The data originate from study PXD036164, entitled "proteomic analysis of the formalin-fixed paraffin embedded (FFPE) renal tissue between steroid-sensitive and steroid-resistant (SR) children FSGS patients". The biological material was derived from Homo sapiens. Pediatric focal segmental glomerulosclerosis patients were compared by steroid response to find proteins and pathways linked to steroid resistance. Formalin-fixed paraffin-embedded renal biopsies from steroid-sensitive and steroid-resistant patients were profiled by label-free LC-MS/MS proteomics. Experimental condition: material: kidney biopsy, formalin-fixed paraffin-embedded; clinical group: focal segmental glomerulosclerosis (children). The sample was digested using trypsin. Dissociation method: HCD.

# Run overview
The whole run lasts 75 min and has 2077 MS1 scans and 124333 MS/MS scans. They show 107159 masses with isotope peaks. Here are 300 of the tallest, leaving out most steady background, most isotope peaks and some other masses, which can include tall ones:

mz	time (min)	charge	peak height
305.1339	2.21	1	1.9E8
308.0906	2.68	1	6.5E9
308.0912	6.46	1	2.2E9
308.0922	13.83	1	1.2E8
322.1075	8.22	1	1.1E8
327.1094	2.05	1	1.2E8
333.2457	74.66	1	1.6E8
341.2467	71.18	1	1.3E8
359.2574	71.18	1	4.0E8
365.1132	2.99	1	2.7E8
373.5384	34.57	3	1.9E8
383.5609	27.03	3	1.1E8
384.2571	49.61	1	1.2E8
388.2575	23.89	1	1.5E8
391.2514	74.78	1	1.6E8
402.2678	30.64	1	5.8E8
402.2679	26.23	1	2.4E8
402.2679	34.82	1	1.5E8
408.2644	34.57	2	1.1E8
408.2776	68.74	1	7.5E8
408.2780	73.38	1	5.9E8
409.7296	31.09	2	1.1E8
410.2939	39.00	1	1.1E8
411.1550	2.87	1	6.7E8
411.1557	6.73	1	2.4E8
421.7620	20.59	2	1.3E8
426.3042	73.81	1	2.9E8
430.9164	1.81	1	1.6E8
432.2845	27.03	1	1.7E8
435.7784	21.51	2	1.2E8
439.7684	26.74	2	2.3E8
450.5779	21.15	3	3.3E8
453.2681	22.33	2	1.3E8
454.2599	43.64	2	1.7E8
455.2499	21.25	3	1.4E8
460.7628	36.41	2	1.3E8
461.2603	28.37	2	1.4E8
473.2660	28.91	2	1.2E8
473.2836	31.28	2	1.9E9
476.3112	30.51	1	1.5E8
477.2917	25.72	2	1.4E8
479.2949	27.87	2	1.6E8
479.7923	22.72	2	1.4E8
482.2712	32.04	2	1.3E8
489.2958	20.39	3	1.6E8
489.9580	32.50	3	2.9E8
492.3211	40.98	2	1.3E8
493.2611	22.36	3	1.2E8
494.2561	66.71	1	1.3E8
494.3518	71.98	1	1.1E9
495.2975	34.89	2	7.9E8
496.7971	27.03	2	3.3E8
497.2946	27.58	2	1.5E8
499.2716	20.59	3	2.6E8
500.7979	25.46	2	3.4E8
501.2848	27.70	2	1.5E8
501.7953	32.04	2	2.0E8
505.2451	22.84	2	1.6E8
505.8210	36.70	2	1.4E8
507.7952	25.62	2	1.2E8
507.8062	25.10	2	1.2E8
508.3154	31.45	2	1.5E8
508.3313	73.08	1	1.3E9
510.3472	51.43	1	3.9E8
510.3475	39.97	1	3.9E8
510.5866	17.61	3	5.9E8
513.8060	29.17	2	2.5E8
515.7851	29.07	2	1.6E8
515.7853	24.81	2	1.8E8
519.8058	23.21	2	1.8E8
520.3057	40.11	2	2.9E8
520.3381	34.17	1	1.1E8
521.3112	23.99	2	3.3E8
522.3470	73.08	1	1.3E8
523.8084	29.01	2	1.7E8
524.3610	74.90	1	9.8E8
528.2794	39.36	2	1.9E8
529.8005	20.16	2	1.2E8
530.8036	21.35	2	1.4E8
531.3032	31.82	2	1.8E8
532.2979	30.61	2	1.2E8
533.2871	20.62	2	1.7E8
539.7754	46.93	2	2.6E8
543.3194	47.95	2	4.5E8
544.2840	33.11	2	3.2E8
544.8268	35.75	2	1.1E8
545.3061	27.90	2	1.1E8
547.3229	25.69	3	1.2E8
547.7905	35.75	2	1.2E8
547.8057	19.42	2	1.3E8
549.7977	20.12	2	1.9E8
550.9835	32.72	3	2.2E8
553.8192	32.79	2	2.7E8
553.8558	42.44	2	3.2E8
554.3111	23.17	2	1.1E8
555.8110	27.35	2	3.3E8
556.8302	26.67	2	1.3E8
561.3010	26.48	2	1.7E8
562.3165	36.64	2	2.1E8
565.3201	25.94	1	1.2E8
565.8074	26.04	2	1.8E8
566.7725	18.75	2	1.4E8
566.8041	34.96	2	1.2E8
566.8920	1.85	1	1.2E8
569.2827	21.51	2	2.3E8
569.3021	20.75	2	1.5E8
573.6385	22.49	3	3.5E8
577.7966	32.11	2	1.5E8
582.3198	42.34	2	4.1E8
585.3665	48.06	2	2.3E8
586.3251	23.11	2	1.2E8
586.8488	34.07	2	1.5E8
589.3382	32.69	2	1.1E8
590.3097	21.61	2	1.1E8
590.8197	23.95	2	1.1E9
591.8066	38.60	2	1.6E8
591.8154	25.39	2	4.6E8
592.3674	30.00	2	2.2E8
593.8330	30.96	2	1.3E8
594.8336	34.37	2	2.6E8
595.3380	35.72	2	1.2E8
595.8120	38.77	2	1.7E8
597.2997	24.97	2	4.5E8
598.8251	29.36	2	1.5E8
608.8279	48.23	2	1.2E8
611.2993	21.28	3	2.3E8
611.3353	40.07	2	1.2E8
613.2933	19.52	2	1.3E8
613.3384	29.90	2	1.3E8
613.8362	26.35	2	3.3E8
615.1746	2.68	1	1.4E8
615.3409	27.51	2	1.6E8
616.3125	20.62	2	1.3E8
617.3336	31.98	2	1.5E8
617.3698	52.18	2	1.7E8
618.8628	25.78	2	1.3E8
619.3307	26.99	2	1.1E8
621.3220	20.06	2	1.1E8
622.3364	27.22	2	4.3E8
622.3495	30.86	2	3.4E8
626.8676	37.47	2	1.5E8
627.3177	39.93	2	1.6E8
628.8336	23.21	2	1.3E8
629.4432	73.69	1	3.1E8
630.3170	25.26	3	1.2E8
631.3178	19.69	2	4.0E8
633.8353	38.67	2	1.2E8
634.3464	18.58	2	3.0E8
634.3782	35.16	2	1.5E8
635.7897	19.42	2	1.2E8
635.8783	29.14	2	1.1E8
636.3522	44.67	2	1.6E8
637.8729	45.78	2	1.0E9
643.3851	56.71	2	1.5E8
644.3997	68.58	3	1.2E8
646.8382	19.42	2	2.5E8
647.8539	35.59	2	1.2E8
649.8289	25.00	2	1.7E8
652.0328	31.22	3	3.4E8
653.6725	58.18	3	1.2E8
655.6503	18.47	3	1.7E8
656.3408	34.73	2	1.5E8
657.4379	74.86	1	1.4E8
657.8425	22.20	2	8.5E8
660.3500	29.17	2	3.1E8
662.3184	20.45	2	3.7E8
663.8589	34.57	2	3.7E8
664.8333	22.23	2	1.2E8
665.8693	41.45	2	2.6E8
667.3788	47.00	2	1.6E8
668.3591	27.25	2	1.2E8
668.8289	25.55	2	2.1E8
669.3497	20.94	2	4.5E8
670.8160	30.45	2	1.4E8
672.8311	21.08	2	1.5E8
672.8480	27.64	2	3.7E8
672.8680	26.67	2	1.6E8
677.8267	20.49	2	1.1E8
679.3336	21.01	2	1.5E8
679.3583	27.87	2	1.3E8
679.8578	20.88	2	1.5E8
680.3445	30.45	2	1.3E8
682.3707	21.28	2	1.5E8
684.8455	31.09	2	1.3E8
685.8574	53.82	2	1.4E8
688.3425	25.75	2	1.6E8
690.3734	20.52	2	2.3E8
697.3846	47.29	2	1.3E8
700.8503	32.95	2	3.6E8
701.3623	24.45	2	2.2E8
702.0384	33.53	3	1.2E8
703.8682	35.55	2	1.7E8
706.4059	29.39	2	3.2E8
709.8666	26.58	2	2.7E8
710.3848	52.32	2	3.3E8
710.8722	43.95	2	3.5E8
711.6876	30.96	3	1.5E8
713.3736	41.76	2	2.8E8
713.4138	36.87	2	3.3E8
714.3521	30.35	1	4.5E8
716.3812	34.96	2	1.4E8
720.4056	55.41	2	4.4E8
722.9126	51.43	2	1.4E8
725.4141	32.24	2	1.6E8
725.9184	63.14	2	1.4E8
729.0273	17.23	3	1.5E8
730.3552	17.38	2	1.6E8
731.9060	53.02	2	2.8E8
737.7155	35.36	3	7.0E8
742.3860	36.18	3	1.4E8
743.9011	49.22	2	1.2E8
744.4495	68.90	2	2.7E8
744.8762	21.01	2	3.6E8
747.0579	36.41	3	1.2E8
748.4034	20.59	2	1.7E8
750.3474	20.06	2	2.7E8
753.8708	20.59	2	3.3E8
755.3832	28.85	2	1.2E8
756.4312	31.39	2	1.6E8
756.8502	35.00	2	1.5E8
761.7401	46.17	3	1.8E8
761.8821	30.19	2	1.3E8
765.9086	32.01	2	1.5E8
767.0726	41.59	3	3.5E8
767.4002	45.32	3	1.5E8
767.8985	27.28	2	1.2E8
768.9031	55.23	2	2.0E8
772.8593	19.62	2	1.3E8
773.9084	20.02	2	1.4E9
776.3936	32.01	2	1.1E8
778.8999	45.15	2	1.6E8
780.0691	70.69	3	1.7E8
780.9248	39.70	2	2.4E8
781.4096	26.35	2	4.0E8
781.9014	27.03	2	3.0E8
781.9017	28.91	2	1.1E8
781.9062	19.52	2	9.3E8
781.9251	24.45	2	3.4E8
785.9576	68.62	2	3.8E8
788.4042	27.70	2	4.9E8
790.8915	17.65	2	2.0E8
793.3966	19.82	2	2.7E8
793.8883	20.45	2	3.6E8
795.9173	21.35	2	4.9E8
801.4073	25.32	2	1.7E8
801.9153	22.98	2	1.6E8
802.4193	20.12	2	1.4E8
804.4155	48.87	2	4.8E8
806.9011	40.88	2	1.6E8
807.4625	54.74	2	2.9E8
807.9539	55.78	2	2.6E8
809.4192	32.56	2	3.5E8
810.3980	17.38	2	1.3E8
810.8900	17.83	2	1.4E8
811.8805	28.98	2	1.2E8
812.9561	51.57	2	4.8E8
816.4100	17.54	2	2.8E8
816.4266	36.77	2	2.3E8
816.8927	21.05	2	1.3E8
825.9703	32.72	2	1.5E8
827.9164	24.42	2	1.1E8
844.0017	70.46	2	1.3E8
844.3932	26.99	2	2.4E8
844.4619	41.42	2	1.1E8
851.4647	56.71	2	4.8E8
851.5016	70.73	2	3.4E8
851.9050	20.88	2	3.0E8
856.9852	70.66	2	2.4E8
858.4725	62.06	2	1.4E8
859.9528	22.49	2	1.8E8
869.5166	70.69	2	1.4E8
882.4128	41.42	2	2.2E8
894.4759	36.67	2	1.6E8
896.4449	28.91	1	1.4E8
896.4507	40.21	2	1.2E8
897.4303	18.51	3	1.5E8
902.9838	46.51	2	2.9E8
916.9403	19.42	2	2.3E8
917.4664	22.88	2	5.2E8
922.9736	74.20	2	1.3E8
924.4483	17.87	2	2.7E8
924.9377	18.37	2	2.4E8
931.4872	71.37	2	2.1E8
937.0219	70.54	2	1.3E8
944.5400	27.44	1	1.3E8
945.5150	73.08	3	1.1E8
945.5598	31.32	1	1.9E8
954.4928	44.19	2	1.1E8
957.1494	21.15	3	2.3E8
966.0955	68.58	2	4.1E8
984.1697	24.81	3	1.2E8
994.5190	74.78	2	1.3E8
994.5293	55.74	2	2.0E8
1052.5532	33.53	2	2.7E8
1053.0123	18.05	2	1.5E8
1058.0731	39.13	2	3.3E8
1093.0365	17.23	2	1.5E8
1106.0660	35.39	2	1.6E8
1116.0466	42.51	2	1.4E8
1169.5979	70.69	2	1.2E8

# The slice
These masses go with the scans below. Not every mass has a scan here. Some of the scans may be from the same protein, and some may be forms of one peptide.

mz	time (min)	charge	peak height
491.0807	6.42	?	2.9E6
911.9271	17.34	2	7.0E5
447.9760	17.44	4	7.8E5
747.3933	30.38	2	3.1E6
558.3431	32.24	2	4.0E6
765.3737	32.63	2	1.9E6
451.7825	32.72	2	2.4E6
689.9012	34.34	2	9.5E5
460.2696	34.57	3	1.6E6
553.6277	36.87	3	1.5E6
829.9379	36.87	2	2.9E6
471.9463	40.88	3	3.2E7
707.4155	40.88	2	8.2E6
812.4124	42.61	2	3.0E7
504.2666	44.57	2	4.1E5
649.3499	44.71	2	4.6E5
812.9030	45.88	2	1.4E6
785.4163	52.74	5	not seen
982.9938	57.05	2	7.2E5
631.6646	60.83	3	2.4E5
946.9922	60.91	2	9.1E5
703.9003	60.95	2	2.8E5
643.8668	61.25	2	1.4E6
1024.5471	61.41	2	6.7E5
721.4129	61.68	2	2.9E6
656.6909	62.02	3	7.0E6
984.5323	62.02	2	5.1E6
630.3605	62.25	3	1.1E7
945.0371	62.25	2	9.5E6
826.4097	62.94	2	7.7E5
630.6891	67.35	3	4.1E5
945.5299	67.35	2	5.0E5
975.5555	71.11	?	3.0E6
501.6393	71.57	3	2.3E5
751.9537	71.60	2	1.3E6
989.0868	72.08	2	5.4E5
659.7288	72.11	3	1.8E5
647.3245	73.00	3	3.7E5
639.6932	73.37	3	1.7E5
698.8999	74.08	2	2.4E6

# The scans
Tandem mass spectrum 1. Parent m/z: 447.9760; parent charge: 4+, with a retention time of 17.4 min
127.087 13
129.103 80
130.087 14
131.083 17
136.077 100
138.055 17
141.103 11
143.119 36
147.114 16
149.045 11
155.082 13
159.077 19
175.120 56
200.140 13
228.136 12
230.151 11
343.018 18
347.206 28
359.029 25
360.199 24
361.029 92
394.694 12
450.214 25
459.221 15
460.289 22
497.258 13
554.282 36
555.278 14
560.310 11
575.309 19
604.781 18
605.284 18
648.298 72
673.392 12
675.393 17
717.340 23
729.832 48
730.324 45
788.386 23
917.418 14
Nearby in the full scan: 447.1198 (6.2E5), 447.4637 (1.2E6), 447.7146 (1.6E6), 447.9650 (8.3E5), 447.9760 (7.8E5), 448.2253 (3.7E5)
Matched peaks:
mz,ion
175.12,y1
360.20,y3
497.26,y4
554.28,y5
717.34,y6
788.39,y7
394.69,y7++
917.42,y8
459.22,y8++
230.15,b2
450.21,y8-H2O++
136.08,imm(Y)
Proposed peptide: TKPADM[Oxidation]VIEAYGHGQR
Match confidence: 99%
From: Pyridoxal phosphate homeostasis protein (PLPBP, O94903)

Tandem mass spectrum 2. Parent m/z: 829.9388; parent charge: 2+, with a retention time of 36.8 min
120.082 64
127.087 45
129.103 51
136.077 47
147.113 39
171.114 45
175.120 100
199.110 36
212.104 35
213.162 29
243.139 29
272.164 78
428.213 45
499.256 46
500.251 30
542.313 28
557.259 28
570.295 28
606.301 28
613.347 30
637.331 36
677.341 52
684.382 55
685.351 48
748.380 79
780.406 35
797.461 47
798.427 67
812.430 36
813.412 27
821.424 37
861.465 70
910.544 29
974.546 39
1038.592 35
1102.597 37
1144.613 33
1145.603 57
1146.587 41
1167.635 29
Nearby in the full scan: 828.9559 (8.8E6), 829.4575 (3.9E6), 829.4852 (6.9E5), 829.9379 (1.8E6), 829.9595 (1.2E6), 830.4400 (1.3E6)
Matched peaks:
mz,ion
175.12,y1
606.30,y6
677.34,y7
748.38,y8
861.47,y9
974.55,y10
1102.60,y11
199.11,b2
428.21,b4
557.26,b5
613.35,y7-CH4SO
684.38,y8-CH4SO
797.46,y9-CH4SO
910.54,y10-CH4SO
171.11,a2
272.16,a3
821.42,precursor-NH3++
499.26,QEQL internal
Proposed peptide: TPTQEQLLAAAM[Oxidation]AAAR
Match confidence: 99%
From: Adipocyte enhancer-binding protein 1 (AEBP1, Q8IUX7)

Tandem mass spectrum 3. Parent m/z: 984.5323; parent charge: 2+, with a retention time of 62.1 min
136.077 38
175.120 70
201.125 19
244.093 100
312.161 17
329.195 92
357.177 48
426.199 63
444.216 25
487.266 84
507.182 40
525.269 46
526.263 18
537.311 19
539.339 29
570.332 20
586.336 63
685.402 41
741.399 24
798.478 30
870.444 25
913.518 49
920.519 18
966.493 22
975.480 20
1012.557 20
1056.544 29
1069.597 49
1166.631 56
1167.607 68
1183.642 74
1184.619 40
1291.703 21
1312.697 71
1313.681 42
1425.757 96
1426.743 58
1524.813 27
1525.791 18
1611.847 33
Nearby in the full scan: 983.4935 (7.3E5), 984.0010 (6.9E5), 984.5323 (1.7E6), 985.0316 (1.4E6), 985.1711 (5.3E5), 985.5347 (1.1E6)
Matched peaks:
mz,ion
175.12,y1
329.20,y3
487.27,y5
586.34,y6
685.40,y7
798.48,y8
913.52,y9
1069.60,y11
1183.64,y12
1312.70,y13
1425.76,y14
1524.81,y15
1611.85,y16
244.09,b2
357.18,b3
444.22,b4
312.16,y3-NH3
1166.63,y12-NH3
426.20,b4-H2O
525.27,b5-H2O
201.13,LS internal
Proposed peptide: DQLSVLENGVDIVVGTPGR
Match confidence: 99%
From: ATP-dependent RNA helicase DDX1 (DDX1, Q92499)

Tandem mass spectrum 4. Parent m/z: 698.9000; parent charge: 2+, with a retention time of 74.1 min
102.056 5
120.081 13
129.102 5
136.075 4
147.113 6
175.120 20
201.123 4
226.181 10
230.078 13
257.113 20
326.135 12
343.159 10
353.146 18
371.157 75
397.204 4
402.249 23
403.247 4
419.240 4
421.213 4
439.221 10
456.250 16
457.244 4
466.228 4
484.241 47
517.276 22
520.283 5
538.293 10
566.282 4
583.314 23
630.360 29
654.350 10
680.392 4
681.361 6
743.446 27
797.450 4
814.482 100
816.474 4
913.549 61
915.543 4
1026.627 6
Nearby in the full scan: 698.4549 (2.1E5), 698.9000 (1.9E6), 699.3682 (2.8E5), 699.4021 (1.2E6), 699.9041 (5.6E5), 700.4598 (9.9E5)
Matched peaks:
mz,ion
175.12,y1
402.25,y3
517.28,y4
630.36,y5
743.45,y6
814.48,y7
913.55,y8
1026.63,y9
257.11,b2
371.16,b3
484.24,b4
583.31,b5
654.35,b6
797.45,y7-NH3
353.15,b3-H2O
466.23,b4-H2O
566.28,b5-NH3
343.16,a3
456.25,a4
230.08,DN internal
Proposed peptide: [Formyl]-LDNLVAILDINR
Match confidence: 85%
From: Transketolase (TKT, P29401)

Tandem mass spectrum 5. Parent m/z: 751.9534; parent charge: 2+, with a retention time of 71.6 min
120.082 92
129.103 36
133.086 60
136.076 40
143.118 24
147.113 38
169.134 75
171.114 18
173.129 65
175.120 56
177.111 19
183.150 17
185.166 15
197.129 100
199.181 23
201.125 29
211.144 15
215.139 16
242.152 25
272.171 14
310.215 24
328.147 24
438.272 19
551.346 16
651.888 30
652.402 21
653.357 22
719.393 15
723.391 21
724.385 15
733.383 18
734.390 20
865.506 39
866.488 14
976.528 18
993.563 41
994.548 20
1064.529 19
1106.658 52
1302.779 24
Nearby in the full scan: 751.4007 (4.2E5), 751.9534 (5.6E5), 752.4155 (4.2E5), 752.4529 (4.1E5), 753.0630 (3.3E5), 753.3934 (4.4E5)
Matched peaks:
mz,ion
147.11,y1
653.36,y5
865.51,y7
993.56,y8
1106.66,y9
1302.78,y11
651.89,y11++
201.13,b2
129.10,y1-H2O
976.53,y8-NH3
173.13,a2
310.22,IPV internal
438.27,PVIQ internal
136.08,imm(Y)
Proposed peptide: SIPVIQIVYETLK
Match confidence: 99%
From: ATP-dependent RNA helicase DDX1 (DDX1, Q92499)

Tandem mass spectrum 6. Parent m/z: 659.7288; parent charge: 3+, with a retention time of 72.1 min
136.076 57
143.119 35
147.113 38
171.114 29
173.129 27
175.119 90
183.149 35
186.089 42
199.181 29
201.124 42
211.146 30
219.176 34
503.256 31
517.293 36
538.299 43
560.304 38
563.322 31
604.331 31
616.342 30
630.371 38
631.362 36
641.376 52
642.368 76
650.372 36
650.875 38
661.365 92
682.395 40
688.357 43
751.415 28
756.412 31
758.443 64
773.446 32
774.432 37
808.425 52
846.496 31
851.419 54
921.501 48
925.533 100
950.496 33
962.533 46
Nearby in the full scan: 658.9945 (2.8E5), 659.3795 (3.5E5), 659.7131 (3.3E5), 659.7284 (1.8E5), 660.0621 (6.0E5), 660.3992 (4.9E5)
Matched peaks:
mz,ion
175.12,y1
538.30,y4
751.42,y6
808.43,y7
921.50,y8
171.11,b2
846.50,b9
925.53,b10-H2O
143.12,a2
563.32,PGPTPL internal
136.08,imm(Y)
Proposed peptide: LGIPGPTPLPLLGNVLSYR
Match confidence: 90%
From: Cytochrome P450 3A5 (CYP3A5, P20815)

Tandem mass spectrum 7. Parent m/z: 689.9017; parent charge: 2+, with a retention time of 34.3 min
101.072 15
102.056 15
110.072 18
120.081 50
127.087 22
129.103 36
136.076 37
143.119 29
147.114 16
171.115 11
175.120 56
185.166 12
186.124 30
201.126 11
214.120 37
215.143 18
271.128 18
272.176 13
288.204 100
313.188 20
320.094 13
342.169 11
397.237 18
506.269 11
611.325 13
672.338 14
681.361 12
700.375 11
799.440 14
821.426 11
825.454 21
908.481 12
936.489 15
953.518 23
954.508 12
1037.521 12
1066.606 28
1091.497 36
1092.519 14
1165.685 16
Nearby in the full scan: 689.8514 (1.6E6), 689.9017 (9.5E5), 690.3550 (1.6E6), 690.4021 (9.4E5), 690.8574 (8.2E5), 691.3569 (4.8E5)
Matched peaks:
mz,ion
175.12,y1
288.20,y2
611.33,y5
825.45,y7
953.52,y8
1066.61,y9
1165.69,y10
214.12,b2
313.19,b3
936.49,y8-NH3
186.12,a2
101.07,imm(Q)
102.06,imm(E)
110.07,imm(H)
Proposed peptide: NVVLQTLEGHLR
Match confidence: 99%
From: Flotillin-2 (FLOT2, Q14254)

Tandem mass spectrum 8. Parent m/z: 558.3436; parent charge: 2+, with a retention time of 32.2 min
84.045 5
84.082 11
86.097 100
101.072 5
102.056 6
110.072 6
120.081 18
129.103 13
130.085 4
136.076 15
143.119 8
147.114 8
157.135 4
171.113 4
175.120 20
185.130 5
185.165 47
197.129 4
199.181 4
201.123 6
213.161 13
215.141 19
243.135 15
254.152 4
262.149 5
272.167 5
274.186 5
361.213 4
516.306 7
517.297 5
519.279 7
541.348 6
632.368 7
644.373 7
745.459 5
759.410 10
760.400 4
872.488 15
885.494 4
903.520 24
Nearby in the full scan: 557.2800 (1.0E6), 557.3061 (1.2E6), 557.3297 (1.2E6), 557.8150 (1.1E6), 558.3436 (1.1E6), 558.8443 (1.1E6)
Matched peaks:
mz,ion
147.11,y1
361.21,y3
519.28,y5
632.37,y6
745.46,y7
903.52,y9
213.16,b2
129.10,y1-H2O
130.09,y1-NH3
885.49,y9-H2O
185.17,a2
143.12,IG-CO internal
171.11,IG internal
197.13,TL-H2O internal
201.12,TV internal
215.14,TL internal
84.08,imm(K-NH3)
86.10,imm(L/I)
Proposed peptide: VIGTLLGTVDK
Match confidence: 99%
From: Eukaryotic translation initiation factor 3 subunit F (EIF3F, O00303)

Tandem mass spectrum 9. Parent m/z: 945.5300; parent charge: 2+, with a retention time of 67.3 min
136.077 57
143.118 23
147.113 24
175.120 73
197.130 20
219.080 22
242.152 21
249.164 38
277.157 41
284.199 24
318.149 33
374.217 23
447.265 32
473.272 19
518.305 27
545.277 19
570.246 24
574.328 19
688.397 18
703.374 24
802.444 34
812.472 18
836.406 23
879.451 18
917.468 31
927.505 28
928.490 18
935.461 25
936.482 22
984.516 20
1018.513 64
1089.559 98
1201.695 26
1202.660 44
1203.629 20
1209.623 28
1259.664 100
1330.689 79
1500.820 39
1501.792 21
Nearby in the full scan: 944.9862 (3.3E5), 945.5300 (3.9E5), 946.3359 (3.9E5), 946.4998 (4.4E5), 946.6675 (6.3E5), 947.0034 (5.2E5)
Matched peaks:
mz,ion
175.12,y1
374.22,y3
574.33,y5
703.37,y6
802.44,y7
917.47,y8
1018.51,y9
1089.56,y10
545.28,y10++
1202.66,y11
1259.66,y12
1330.69,y13
1500.82,y15
277.16,b2
447.27,b4
688.40,b7
249.16,a2
242.15,GLA internal
284.20,IGL internal
136.08,imm(Y)
Proposed peptide: LYIGLAGLATDVQ[Deamidated]TVAQR
Match confidence: 98%
From: Proteasome subunit beta type-3 (PSMB3, P49720)

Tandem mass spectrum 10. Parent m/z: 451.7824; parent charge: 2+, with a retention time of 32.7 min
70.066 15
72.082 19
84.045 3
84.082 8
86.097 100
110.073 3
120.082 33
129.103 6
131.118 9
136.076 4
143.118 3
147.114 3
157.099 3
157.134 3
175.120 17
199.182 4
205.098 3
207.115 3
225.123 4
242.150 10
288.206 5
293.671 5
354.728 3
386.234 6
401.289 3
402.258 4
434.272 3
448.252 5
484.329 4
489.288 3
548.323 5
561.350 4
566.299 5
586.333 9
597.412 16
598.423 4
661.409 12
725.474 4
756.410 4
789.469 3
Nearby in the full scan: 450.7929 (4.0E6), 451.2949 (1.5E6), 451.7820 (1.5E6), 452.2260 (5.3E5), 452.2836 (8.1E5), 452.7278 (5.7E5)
Matched peaks:
mz,ion
175.12,y1
288.21,y2
401.29,y3
548.32,y4
661.41,y5
789.47,y6
242.15,b2
484.33,y4-CH4SO
597.41,y5-CH4SO
725.47,y6-CH4SO
225.12,b2-NH3
84.05,imm(Q-NH3)
86.10,imm(L/I)
Proposed peptide: IQIM[Oxidation]LLR
Match confidence: 99%
From: Protein EFR3 homolog A (EFR3A, Q14156)

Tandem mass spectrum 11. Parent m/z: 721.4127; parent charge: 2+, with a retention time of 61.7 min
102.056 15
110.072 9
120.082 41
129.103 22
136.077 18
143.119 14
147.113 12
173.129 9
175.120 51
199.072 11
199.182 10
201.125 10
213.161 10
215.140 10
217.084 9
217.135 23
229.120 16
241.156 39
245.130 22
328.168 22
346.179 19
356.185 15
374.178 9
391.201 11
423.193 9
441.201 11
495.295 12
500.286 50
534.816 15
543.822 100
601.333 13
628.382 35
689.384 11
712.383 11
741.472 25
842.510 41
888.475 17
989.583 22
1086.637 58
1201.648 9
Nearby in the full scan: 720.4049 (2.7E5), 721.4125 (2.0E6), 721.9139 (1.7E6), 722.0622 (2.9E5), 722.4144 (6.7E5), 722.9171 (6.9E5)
Matched peaks:
mz,ion
175.12,y1
500.29,y4
628.38,y5
741.47,y6
842.51,y7
989.58,y8
495.30,y8++
1086.64,y9
543.82,y9++
601.33,y10++
241.16,b2
356.19,b3
534.82,y9-H2O++
213.16,a2
201.13,LD-CO internal
215.14,TI internal
217.14,PF-CO internal
229.12,LD internal
245.13,PF internal
328.17,PFT-H2O internal
346.18,PFT internal
120.08,imm(F)
Proposed peptide: [Formyl]-VLDPFTIKPLDR
Match confidence: 80%
From: Transketolase (TKT, P29401), if the peptide is right

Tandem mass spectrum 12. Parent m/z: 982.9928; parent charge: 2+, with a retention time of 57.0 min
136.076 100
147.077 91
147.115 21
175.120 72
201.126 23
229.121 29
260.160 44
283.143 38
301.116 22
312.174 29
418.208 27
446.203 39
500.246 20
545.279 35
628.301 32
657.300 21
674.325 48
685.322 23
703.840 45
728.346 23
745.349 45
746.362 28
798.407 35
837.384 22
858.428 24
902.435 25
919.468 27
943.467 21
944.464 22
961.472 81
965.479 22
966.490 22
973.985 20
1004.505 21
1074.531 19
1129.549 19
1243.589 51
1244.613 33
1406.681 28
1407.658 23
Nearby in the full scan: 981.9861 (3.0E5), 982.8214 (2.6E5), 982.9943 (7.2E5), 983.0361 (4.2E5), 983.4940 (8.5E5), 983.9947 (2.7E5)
Matched peaks:
mz,ion
147.08,y1
260.16,y2
1004.51,y9
229.12,b2
628.30,b6
685.32,b7
798.41,b8
961.47,b9
1129.55,b11
1243.59,b12
1406.68,b13
943.47,b9-H2O
201.13,a2
973.99,precursor-H2O++
283.14,PAN internal
301.12,N[Deamidated]GQ internal
545.28,PANYV internal
674.33,PANYVE internal
136.08,imm(Y)
944.46,b9-H2O isotope
Proposed peptide: LDN[Deamidated]GQVGLYPANYVEAIQ
Match confidence: 80%
Other possibilities: LDNGQ[Deamidated]VGLYPANYVEAIQ (confidence 15%)
Too few site-determining ions to place the modification firmly.
From: Protein kinase C and casein kinase substrate in neurons protein 2 (PACSIN2, Q9UNF0)

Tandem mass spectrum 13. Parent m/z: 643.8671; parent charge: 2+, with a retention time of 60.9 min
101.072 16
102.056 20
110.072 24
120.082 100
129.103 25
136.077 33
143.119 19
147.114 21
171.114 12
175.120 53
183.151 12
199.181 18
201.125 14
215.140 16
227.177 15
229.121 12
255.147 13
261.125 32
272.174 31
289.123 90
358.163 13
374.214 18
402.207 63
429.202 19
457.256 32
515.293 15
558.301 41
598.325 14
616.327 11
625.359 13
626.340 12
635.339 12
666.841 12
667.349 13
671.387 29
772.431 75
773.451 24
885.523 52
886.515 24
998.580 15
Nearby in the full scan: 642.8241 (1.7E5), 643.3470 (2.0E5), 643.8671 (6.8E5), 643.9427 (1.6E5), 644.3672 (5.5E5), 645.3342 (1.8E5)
Matched peaks:
mz,ion
175.12,y1
272.17,y2
457.26,y4
558.30,y5
671.39,y6
772.43,y7
885.52,y8
289.12,b2
402.21,b3
515.29,b4
616.33,b5
255.15,y2-NH3
598.33,b5-H2O
261.13,a2
374.21,a3
635.34,precursor-NH3++
199.18,IL-CO internal
215.14,LT internal
227.18,IL internal
101.07,imm(Q)
Proposed peptide: [Formyl]-M[Oxidation]ILLTLTGQPR
Match confidence: 85%
From: NADH-ubiquinone oxidoreductase chain 5 (MT-ND5, P03915)

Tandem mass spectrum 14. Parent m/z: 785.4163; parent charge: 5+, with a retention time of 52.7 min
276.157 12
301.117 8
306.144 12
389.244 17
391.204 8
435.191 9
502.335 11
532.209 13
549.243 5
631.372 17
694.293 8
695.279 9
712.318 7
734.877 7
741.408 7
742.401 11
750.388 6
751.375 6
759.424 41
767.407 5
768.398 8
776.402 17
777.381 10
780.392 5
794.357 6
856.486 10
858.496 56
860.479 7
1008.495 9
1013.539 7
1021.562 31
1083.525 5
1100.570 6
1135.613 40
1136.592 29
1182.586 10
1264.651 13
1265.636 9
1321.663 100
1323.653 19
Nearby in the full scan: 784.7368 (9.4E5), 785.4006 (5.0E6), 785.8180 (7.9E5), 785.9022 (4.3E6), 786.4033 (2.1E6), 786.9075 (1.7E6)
Matched peaks:
mz,ion
276.16,y2
389.24,y3
502.34,y4
631.37,y5
759.42,y6
858.50,y7
1021.56,y8
1135.61,y9
1264.65,y10
1321.66,y11
734.88,y12++
780.39,y20+++
741.41,y6-H2O
742.40,y6-NH3
776.40,y13-H2O++
301.12,GEN internal
306.14,TFG internal
435.19,TFGE internal
Proposed peptide: LVAVSKTKPADMVIEAYGHGQRTFGENYVQELLEK via the M+2 peak
Match confidence: 50%
Other possibilities: LVAVSKTKPADMVIEAYGHGQ[Deamidated]RTFGENYVQELLEK via the M+1 peak (confidence 35%); LVAVSKTKPADMVIEAYGHGQRTFGEN[Deamidated]YVQELLEK via the M+1 peak (confidence 5%)
The 1 Da shift has two readings: isotope or deamidation.
From: Pyridoxal phosphate homeostasis protein (PLPBP, O94903)

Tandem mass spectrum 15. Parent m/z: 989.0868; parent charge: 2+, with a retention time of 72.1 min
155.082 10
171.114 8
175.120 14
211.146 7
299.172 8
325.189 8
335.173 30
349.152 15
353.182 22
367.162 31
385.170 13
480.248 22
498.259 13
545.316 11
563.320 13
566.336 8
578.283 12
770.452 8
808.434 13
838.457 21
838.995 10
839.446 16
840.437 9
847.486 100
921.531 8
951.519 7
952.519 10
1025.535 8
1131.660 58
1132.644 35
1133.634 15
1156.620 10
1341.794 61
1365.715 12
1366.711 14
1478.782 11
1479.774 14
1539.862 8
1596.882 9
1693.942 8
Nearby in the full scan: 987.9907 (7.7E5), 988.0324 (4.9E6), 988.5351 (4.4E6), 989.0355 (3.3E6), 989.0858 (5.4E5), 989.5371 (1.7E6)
Same neutral mass as scan 6, in a different charge state and at about the same time. Shared peaks include scan 6's b2, y1 and y7.
Matched peaks:
mz,ion
175.12,y1
808.43,y7
921.53,y8
1131.66,y10
566.34,y10++
1341.79,y12
1539.86,y14
770.45,y14++
1596.88,y15
1693.94,y16
847.49,y16++
171.11,b2
155.08,PG internal
211.15,IP internal
325.19,GIPG internal
353.18,PGPT internal
563.32,PGPTPL internal
Proposed peptide: LGIPGPTPLPLLGNVLSYR
Match confidence: 99%
From: Cytochrome P450 3A5 (CYP3A5, P20815)

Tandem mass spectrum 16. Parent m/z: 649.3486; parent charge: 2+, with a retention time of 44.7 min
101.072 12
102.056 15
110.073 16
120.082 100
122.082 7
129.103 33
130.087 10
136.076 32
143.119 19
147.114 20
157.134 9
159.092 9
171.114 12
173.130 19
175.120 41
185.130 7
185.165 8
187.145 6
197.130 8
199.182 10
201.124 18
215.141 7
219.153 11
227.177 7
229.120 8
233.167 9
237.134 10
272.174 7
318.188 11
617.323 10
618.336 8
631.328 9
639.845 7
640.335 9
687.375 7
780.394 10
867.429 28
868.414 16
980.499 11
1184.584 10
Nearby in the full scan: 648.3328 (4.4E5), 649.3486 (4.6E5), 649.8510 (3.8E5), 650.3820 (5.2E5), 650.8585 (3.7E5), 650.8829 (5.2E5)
Matched peaks:
mz,ion
175.12,y1
617.32,y5
780.39,y6
867.43,y7
980.50,y8
1184.58,y10
171.11,b2
143.12,a2
640.34,precursor-H2O++
157.13,AL-CO internal
173.13,LS-CO internal
185.13,AL internal
201.12,LS internal
102.06,imm(E)
120.08,imm(F)
136.08,imm(Y)
Proposed peptide: IGFLSYEEALR
Match confidence: 99%
From: Ubiquitin carboxyl-terminal hydrolase 32 (USP32, Q8NFA0)

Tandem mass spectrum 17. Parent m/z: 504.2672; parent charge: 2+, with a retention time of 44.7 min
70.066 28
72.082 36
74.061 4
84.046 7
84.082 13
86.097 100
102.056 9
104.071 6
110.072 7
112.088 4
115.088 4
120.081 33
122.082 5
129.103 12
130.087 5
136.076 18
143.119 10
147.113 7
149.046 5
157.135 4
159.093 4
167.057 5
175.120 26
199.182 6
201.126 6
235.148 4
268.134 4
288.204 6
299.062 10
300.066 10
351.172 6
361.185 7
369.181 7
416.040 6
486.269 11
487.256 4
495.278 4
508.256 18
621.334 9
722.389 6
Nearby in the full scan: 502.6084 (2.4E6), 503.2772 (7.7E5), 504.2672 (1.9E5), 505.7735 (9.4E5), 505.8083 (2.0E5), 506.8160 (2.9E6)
Matched peaks:
mz,ion
175.12,y1
361.19,y3
508.26,y4
621.33,y5
722.39,y6
268.13,b3-H2O
369.18,b4-H2O
74.06,imm(T)
84.05,imm(E-H2O)
86.10,imm(L/I)
102.06,imm(E)
112.09,imm(R-NH3)
120.08,imm(F)
Proposed peptide: [Formyl]-IGSTIFGER
Match confidence: 85%
From: Pyridoxal phosphate homeostasis protein (PLPBP, O94903)

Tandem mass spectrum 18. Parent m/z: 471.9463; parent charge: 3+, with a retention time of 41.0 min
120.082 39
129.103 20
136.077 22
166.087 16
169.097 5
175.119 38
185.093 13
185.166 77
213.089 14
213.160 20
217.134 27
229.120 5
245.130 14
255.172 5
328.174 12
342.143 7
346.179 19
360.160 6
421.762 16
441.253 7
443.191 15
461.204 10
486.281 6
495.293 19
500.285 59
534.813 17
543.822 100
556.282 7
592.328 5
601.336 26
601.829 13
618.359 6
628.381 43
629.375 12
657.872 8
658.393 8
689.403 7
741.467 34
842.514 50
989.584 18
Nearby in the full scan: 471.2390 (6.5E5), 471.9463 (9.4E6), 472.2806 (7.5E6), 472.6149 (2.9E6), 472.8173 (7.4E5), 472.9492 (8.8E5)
Matched peaks:
mz,ion
175.12,y1
500.29,y4
628.38,y5
741.47,y6
842.51,y7
421.76,y7++
989.58,y8
495.29,y8++
543.82,y9++
601.34,y10++
657.87,y11++
213.16,b2
534.81,y9-H2O++
592.33,y10-H2O++
185.17,a2
185.09,DP-CO internal
213.09,DP internal
217.13,PF-CO internal
229.12,LD internal
245.13,PF internal
346.18,PFT internal
360.16,DPF internal
461.20,DPFT internal
120.08,imm(F)
Proposed peptide: VLDPFTIKPLDR
Match confidence: 99%
From: Transketolase (TKT, P29401)

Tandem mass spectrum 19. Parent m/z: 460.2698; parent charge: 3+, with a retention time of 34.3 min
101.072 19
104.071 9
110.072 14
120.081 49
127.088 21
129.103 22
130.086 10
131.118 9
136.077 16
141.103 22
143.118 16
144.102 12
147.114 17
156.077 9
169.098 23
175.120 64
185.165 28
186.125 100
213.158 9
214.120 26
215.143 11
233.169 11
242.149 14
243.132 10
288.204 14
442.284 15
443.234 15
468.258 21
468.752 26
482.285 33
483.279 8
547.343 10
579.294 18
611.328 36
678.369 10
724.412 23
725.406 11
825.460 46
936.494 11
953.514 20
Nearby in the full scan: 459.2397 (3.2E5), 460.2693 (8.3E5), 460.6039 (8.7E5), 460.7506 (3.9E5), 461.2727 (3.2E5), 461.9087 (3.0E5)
Same neutral mass as scan 7, at another charge and at about the same time. Recurring here: scan 7's b2, y1, y2, y5, y7 and y8.
Matched peaks:
mz,ion
175.12,y1
288.20,y2
482.29,y4
611.33,y5
724.41,y6
825.46,y7
953.51,y8
214.12,b2
936.49,y8-NH3
468.26,y8-H2O++
468.75,y8-NH3++
186.13,a2
185.17,VL-CO internal
213.16,VL internal
242.15,LQ internal
101.07,imm(Q)
110.07,imm(H)
Proposed peptide: NVVLQTLEGHLR
Match confidence: 99%
From: Flotillin-2 (FLOT2, Q14254)

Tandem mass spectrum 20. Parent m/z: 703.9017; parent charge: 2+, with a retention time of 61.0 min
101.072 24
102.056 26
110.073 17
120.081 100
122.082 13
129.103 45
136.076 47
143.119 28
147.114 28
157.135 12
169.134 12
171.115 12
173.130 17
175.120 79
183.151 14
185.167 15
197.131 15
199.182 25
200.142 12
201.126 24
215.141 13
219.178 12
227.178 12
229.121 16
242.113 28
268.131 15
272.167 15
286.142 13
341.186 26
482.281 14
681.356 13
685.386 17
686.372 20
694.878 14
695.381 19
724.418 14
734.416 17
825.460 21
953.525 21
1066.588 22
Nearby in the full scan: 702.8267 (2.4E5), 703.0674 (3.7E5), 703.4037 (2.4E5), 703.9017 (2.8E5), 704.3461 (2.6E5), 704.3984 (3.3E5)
Relative to scan 7, the neutral mass is about 28.00 Da heavier. Shared peaks include scan 7's y1, y7, y8 and y9. Moved by the same mass: that scan's b2 to 242.11, b3 to 341.19.
Matched peaks:
mz,ion
175.12,y1
482.28,y4
724.42,y6
825.46,y7
953.53,y8
1066.59,y9
242.11,b2
341.19,b3
694.88,precursor-H2O++
695.38,precursor-NH3++
101.07,imm(Q)
102.06,imm(E)
110.07,imm(H)
Proposed peptide: [Formyl]-NVVLQTLEGHLR
Match confidence: 85%
From: Flotillin-2 (FLOT2, Q14254)

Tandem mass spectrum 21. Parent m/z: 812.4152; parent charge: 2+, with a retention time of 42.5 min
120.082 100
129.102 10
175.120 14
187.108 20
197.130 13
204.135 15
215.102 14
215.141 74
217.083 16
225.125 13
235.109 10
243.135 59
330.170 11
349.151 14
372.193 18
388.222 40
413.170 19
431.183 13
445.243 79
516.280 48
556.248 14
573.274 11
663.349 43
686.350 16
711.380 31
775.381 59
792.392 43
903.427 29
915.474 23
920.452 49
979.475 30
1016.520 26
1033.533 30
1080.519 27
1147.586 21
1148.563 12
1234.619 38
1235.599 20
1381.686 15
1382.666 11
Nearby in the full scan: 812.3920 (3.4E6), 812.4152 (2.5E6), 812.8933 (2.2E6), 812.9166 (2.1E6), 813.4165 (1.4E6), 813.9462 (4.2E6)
Matched peaks:
mz,ion
204.14,y2
388.22,y4
445.24,y5
516.28,y6
663.35,y7
792.39,y8
920.45,y9
1033.53,y10
1147.59,y11
1234.62,y12
1381.69,y13
243.14,b2
129.10,y1-H2O
187.11,y2-NH3
903.43,y9-NH3
225.13,b2-H2O
372.19,b3-H2O
573.27,b5-H2O
686.35,b6-H2O
215.14,a2
235.11,FS internal
349.15,FSN internal
120.08,imm(F)
Proposed peptide: ELFSNLQEFAGPSGK
Match confidence: 99%
From: Thiol S-methyltransferase TMT1A (TMT1A, Q9H8H3)

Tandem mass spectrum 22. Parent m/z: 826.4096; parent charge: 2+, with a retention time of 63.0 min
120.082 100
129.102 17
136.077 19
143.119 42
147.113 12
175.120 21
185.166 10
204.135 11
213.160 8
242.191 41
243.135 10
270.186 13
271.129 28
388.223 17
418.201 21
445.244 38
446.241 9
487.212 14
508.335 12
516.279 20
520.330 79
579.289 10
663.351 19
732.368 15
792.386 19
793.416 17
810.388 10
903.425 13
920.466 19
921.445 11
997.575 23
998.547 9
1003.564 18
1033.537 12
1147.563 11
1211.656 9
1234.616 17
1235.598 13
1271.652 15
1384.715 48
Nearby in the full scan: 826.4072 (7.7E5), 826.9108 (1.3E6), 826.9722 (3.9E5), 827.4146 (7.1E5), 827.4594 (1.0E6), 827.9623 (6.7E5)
Relative to scan 21, this peptide measures about 27.99 Da heavier. Shared peaks include that scan's y5, y6, y7, y8, y9, y10, y11 and y12. Shifted by that mass: that scan's b2 to 271.13.
Matched peaks:
mz,ion
147.11,y1
204.14,y2
388.22,y4
445.24,y5
516.28,y6
663.35,y7
792.39,y8
920.47,y9
1033.54,y10
1147.56,y11
1234.62,y12
271.13,b2
418.20,b3
732.37,b6
129.10,y1-H2O
903.43,y9-NH3
487.21,b4-H2O
243.14,a2
120.08,imm(F)
Proposed peptide: [Formyl]-ELFSNLQEFAGPSGK
Match confidence: 85%
From: Thiol S-methyltransferase TMT1A (TMT1A, Q9H8H3)

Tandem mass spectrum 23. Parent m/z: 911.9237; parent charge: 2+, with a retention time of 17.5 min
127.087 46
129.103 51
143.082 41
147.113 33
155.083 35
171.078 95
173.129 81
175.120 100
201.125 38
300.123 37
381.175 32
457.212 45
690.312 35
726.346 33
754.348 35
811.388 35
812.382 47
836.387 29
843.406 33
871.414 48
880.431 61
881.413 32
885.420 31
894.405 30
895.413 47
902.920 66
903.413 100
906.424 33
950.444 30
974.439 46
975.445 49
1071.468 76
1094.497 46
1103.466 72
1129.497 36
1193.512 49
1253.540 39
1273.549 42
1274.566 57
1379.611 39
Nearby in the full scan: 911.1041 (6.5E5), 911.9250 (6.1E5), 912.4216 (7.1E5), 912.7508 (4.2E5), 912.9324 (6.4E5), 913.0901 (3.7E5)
Matched peaks:
mz,ion
147.11,y1
457.21,y3
836.39,y6
950.44,y7
1193.51,y9
1379.61,y11
690.31,y11++
754.35,y13++
201.13,b2
1253.54,b12
129.10,y1-H2O
1274.57,y10-H2O
726.35,b8-H2O
173.13,a2
902.92,precursor-H2O++
903.41,precursor-NH3++
Proposed peptide: SLDGASVNENHEIYM[Oxidation]K
Match confidence: 99%
From: Isoform 2 of Band 4.1-like protein 3 (EPB41L3, Q9Y2J2-2) (or a close relative)

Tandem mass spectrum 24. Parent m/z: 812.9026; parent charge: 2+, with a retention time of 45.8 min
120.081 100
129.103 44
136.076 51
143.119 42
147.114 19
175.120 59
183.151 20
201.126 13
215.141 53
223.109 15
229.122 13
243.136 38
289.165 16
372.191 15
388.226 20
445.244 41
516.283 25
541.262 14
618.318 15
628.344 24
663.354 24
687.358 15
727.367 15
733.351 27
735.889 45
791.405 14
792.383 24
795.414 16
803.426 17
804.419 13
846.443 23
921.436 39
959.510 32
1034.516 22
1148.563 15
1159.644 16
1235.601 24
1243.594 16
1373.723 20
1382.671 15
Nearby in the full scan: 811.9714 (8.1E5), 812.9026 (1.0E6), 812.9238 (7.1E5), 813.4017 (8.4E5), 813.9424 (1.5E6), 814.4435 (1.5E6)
Relative to scan 21, this peptide measures about 0.97 Da heavier. The peaks in common include that scan's b2, y4, y5, y6 and y7. Moved by the same mass: that scan's y9 to 921.44, y10 to 1034.52, y11 to 1148.56, y12 to 1235.60, y13 to 1382.67.
Matched peaks:
mz,ion
147.11,y1
388.23,y4
445.24,y5
516.28,y6
663.35,y7
921.44,y9
1034.52,y10
1148.56,y11
1235.60,y12
1382.67,y13
243.14,b2
129.10,y1-H2O
372.19,b3-H2O
215.14,a2
120.08,imm(F)
Proposed peptide: ELFSNLQ[Deamidated]EFAGPSGK
Match confidence: 99%
From: Thiol S-methyltransferase TMT1A (TMT1A, Q9H8H3)

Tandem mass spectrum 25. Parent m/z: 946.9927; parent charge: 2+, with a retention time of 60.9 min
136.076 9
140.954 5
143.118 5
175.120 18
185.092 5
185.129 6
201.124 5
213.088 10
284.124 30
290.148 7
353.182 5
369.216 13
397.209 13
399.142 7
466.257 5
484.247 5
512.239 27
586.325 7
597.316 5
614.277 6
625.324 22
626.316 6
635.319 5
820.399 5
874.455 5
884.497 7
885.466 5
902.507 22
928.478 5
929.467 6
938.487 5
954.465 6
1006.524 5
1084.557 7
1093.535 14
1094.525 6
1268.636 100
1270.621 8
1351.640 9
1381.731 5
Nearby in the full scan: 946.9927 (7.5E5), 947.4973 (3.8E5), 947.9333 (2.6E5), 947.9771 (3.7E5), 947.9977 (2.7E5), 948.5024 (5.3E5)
Matched peaks:
mz,ion
175.12,y1
290.15,y2
1084.56,y9
1268.64,y11
1381.73,y12
512.24,b5
625.32,b6
626.32,y11-NH3++
201.12,a2
938.49,precursor-NH3++
185.09,PS internal
185.13,AI internal
213.09,DP internal
284.12,PDA internal
369.22,AIPS internal
397.21,PDAI internal
Proposed peptide: LDPDAIPSPIQVIEDDR
Match confidence: 90%
From: Protein transport protein Sec24C (SEC24C, P53992)

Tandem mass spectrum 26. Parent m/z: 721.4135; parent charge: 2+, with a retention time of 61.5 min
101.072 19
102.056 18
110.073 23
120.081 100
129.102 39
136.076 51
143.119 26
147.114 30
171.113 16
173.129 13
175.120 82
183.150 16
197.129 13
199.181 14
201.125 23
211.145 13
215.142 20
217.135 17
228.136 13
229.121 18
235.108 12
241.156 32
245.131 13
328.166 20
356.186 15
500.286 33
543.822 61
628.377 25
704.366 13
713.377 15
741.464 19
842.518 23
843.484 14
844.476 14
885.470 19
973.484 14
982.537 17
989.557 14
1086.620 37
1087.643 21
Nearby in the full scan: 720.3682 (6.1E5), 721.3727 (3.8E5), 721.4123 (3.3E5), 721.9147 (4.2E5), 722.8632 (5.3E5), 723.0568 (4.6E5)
Compared with scan 18, this peptide measures about 28.00 Da heavier. Shared peaks include scan 18's y1, y4, y5, y6, y7 and y9++. Shifted by that mass: that scan's b2 to 241.16.
Matched peaks:
mz,ion
175.12,y1
500.29,y4
628.38,y5
741.46,y6
842.52,y7
1086.62,y9
543.82,y9++
241.16,b2
356.19,b3
183.15,PL-CO internal
197.13,TI-H2O internal
201.13,LD-CO internal
211.15,PL internal
215.14,TI internal
217.14,PF-CO internal
229.12,LD internal
245.13,PF internal
120.08,imm(F)
Proposed peptide: [Formyl]-VLDPFTIKPLDR
Match confidence: 85%
From: Transketolase (TKT, P29401)

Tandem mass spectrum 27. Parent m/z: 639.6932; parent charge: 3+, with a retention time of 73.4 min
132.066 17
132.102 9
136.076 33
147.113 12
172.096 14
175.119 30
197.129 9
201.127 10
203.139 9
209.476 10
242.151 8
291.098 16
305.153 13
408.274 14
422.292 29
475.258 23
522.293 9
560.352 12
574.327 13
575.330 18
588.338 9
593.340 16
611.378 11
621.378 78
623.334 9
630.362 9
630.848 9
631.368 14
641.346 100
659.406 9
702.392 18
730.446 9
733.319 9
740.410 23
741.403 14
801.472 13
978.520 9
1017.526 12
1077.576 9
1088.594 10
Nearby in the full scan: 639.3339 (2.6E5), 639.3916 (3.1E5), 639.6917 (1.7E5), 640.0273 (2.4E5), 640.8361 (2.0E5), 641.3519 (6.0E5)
Matched peaks:
mz,ion
175.12,y1
574.33,y5
702.39,y6
801.47,y7
1017.53,y9
305.15,b2
475.26,b4
588.34,b5
741.40,y15-H2O++
242.15,GLA internal
136.08,imm(Y)
Proposed peptide: [Formyl]-LYIGLAGLATDVQTVAQR
Match confidence: 40%
From: Proteasome subunit beta type-3 (PSMB3, P49720), if the peptide is right

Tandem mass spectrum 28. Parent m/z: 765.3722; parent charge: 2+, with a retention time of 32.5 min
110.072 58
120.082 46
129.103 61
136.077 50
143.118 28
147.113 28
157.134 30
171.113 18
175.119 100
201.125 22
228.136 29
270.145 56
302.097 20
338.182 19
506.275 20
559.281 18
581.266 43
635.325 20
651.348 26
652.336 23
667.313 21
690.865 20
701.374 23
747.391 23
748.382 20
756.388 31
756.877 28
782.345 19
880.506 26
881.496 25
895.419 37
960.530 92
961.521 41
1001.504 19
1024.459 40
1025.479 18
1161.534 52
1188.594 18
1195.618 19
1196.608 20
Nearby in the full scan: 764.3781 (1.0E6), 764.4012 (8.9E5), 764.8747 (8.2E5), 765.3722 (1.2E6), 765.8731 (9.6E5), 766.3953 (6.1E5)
Matched peaks:
mz,ion
175.12,y1
338.18,y2
667.31,y5
782.35,y6
895.42,y7
1024.46,y8
1161.53,y9
581.27,y9++
270.15,b2
506.28,b4
635.33,b5
110.07,imm(H)
136.08,imm(Y)
Proposed peptide: [Formyl]-QLVHELDEAEYR
Match confidence: 85%
From: Proteasome activator complex subunit 1 (PSME1, Q06323)

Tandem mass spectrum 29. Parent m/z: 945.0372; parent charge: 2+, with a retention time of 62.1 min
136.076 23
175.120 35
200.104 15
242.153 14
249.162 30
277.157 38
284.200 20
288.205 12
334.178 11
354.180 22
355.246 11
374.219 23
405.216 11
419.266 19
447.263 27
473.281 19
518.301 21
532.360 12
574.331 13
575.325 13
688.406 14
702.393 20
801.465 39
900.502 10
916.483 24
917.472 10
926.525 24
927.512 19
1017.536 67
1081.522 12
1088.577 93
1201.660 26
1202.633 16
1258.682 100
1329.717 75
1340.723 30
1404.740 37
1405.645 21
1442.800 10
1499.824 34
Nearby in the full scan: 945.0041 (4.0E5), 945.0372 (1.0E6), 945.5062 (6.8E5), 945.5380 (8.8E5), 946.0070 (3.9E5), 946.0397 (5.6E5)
Relative to scan 9, this peptide measures about 0.99 Da lighter. Recurring here: that scan's b2, b4, b7, y1, y3 and y5. Shifted by that mass: scan 9's y6 to 702.39, y7 to 801.47, y8 to 916.48, y9 to 1017.54, y10 to 1088.58.
Matched peaks:
mz,ion
175.12,y1
374.22,y3
473.28,y4
574.33,y5
702.39,y6
801.47,y7
916.48,y8
1017.54,y9
1088.58,y10
1201.66,y11
1258.68,y12
1329.72,y13
1442.80,y14
1499.82,y15
277.16,b2
447.26,b4
688.41,b7
249.16,a2
419.27,a4
200.10,AQ internal
242.15,GLA internal
284.20,IGL internal
334.18,YIG internal
136.08,imm(Y)
Proposed peptide: LYIGLAGLATDVQTVAQR
Match confidence: 99%
From: Proteasome subunit beta type-3 (PSMB3, P49720)

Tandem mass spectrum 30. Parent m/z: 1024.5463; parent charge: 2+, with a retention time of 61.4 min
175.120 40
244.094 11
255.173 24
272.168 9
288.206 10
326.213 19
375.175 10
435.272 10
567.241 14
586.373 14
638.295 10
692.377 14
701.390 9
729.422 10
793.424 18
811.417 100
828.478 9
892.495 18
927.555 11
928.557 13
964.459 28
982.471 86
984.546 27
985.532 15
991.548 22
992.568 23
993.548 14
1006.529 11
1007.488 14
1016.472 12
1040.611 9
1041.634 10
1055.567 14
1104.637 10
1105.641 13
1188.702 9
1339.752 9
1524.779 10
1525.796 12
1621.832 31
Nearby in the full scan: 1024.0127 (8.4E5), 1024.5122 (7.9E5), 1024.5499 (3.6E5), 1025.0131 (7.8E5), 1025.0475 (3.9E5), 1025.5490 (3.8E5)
Matched peaks:
mz,ion
175.12,y1
288.21,y2
586.37,y5
701.39,y6
984.55,y9
1524.78,y14
1621.83,y15
811.42,y15++
255.17,b2
326.21,b3
Proposed peptide: [Formyl]-ILATPPQEDAPSVDIANIR
Match confidence: 85%
From: Transketolase (TKT, P29401)

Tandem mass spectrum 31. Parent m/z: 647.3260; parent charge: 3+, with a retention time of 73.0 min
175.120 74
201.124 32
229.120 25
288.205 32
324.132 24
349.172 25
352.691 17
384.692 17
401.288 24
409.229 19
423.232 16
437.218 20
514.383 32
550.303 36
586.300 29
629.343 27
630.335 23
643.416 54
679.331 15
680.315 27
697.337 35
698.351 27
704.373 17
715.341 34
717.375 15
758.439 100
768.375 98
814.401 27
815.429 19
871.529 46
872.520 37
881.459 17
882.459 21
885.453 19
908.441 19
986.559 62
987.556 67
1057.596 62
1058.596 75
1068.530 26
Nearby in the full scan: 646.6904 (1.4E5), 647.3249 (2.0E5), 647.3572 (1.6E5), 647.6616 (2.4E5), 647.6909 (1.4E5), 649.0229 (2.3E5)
Matched peaks:
mz,ion
175.12,y1
423.23,y3
586.30,y4
715.34,y5
814.40,y6
885.45,y7
680.32,b6
908.44,b8
697.34,y5-H2O
349.17,y5-H2O++
Proposed peptide: QQ[Deamidated]PPDLVEFAVEYFTR
Match confidence: 70%
Other possibilities: Q[Deamidated]QPPDLVEFAVEYFTR (confidence 20%)
Too few site-determining ions to place the modification firmly.
From: cAMP-dependent protein kinase type II-alpha regulatory subunit (PRKAR2A, P13861)

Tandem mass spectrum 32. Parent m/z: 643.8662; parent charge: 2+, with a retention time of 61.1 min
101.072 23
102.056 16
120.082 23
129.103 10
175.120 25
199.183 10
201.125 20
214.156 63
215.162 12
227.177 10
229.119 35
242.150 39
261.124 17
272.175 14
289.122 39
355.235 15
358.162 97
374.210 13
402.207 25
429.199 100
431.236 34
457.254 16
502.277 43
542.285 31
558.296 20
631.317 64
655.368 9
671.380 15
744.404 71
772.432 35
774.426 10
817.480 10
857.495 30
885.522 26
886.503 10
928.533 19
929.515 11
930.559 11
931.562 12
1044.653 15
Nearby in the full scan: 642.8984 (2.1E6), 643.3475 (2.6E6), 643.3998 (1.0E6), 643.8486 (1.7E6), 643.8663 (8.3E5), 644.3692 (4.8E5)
Same precursor as scan 13 and at about the same time. Recurring here: that scan's b3, y1, y2, y4, y5, y6, y7 and y8.
Matched peaks:
mz,ion
175.12,y1
272.18,y2
457.25,y4
558.30,y5
671.38,y6
772.43,y7
885.52,y8
289.12,b2
402.21,b3
261.12,a2
374.21,a3
101.07,imm(Q)
Proposed peptide: [Formyl]-M[Oxidation]ILLTLTGQPR
Match confidence: 75%
From: NADH-ubiquinone oxidoreductase chain 5 (MT-ND5, P03915), if the peptide is right

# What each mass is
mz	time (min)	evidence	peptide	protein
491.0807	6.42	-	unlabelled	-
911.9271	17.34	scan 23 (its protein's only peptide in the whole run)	SLDGASVNENHEIYM[Oxidation]K	EPB41L3 (or a close relative) (rests on one peptide)
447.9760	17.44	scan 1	TKPADM[Oxidation]VIEAYGHGQR	PLPBP
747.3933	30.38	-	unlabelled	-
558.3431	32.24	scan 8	VIGTLLGTVDK	EIF3F
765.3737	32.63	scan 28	[Formyl]-QLVHELDEAEYR	PSME1
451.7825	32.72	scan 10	IQIM[Oxidation]LLR	EFR3A
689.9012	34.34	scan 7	NVVLQTLEGHLR	FLOT2
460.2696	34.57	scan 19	NVVLQTLEGHLR	FLOT2
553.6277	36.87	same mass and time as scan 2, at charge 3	TPTQEQLLAAAM[Oxidation]AAAR	AEBP1
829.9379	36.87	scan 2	TPTQEQLLAAAM[Oxidation]AAAR	AEBP1
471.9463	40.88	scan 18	VLDPFTIKPLDR	TKT
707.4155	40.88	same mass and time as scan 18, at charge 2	VLDPFTIKPLDR	TKT
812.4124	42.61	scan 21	ELFSNLQEFAGPSGK	TMT1A
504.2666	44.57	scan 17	[Formyl]-IGSTIFGER	PLPBP
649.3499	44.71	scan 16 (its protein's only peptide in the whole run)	IGFLSYEEALR	USP32 (rests on one peptide)
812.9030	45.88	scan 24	ELFSNLQ[Deamidated]EFAGPSGK	TMT1A
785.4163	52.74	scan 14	LVAVSKTKPADMVIEAYGHGQRTFGENYVQELLEK via the M+2 peak (uncertain)	PLPBP
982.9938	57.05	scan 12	LDN[Deamidated]GQVGLYPANYVEAIQ (site uncertain)	PACSIN2
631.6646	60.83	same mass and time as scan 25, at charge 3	LDPDAIPSPIQVIEDDR	SEC24C
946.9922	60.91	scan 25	LDPDAIPSPIQVIEDDR	SEC24C
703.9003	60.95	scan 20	[Formyl]-NVVLQTLEGHLR	FLOT2
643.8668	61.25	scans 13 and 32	[Formyl]-M[Oxidation]ILLTLTGQPR	MT-ND5
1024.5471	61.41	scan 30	[Formyl]-ILATPPQEDAPSVDIANIR	TKT
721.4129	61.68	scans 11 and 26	[Formyl]-VLDPFTIKPLDR	TKT
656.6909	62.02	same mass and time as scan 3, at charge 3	DQLSVLENGVDIVVGTPGR	DDX1
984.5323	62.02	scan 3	DQLSVLENGVDIVVGTPGR	DDX1
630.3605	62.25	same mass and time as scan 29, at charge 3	LYIGLAGLATDVQTVAQR	PSMB3
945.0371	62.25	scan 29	LYIGLAGLATDVQTVAQR	PSMB3
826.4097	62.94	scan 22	[Formyl]-ELFSNLQEFAGPSGK	TMT1A
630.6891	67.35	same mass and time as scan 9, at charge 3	LYIGLAGLATDVQ[Deamidated]TVAQR	PSMB3
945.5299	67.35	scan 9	LYIGLAGLATDVQ[Deamidated]TVAQR	PSMB3
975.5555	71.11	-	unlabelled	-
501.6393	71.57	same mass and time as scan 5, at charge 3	SIPVIQIVYETLK	DDX1
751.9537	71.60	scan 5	SIPVIQIVYETLK	DDX1
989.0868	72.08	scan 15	LGIPGPTPLPLLGNVLSYR	CYP3A5
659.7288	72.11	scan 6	LGIPGPTPLPLLGNVLSYR	CYP3A5
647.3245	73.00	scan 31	QQ[Deamidated]PPDLVEFAVEYFTR (site uncertain)	PRKAR2A
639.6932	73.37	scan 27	[Formyl]-LYIGLAGLATDVQTVAQR (only a guess)	PSMB3, if the peptide is right
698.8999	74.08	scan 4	[Formyl]-LDNLVAILDINR	TKT

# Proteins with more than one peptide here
- Scans 1, 14 and 17: 3 peptides of Pyridoxal phosphate homeostasis protein (PLPBP, O94903). These scans cover residues 42-76 and 242-250 of its 275 residues.
- Scans 3 and 5: 2 peptides of ATP-dependent RNA helicase DDX1 (DDX1, Q92499). These scans cover residues 57-69 and 331-349 of its 740 residues.
- Scans 4, 18, 26 and 30: 3 peptides of Transketolase (TKT, P29401). These scans cover residues 175-186, 284-302 and 531-542 of its 623 residues. Scan 11 may belong here too.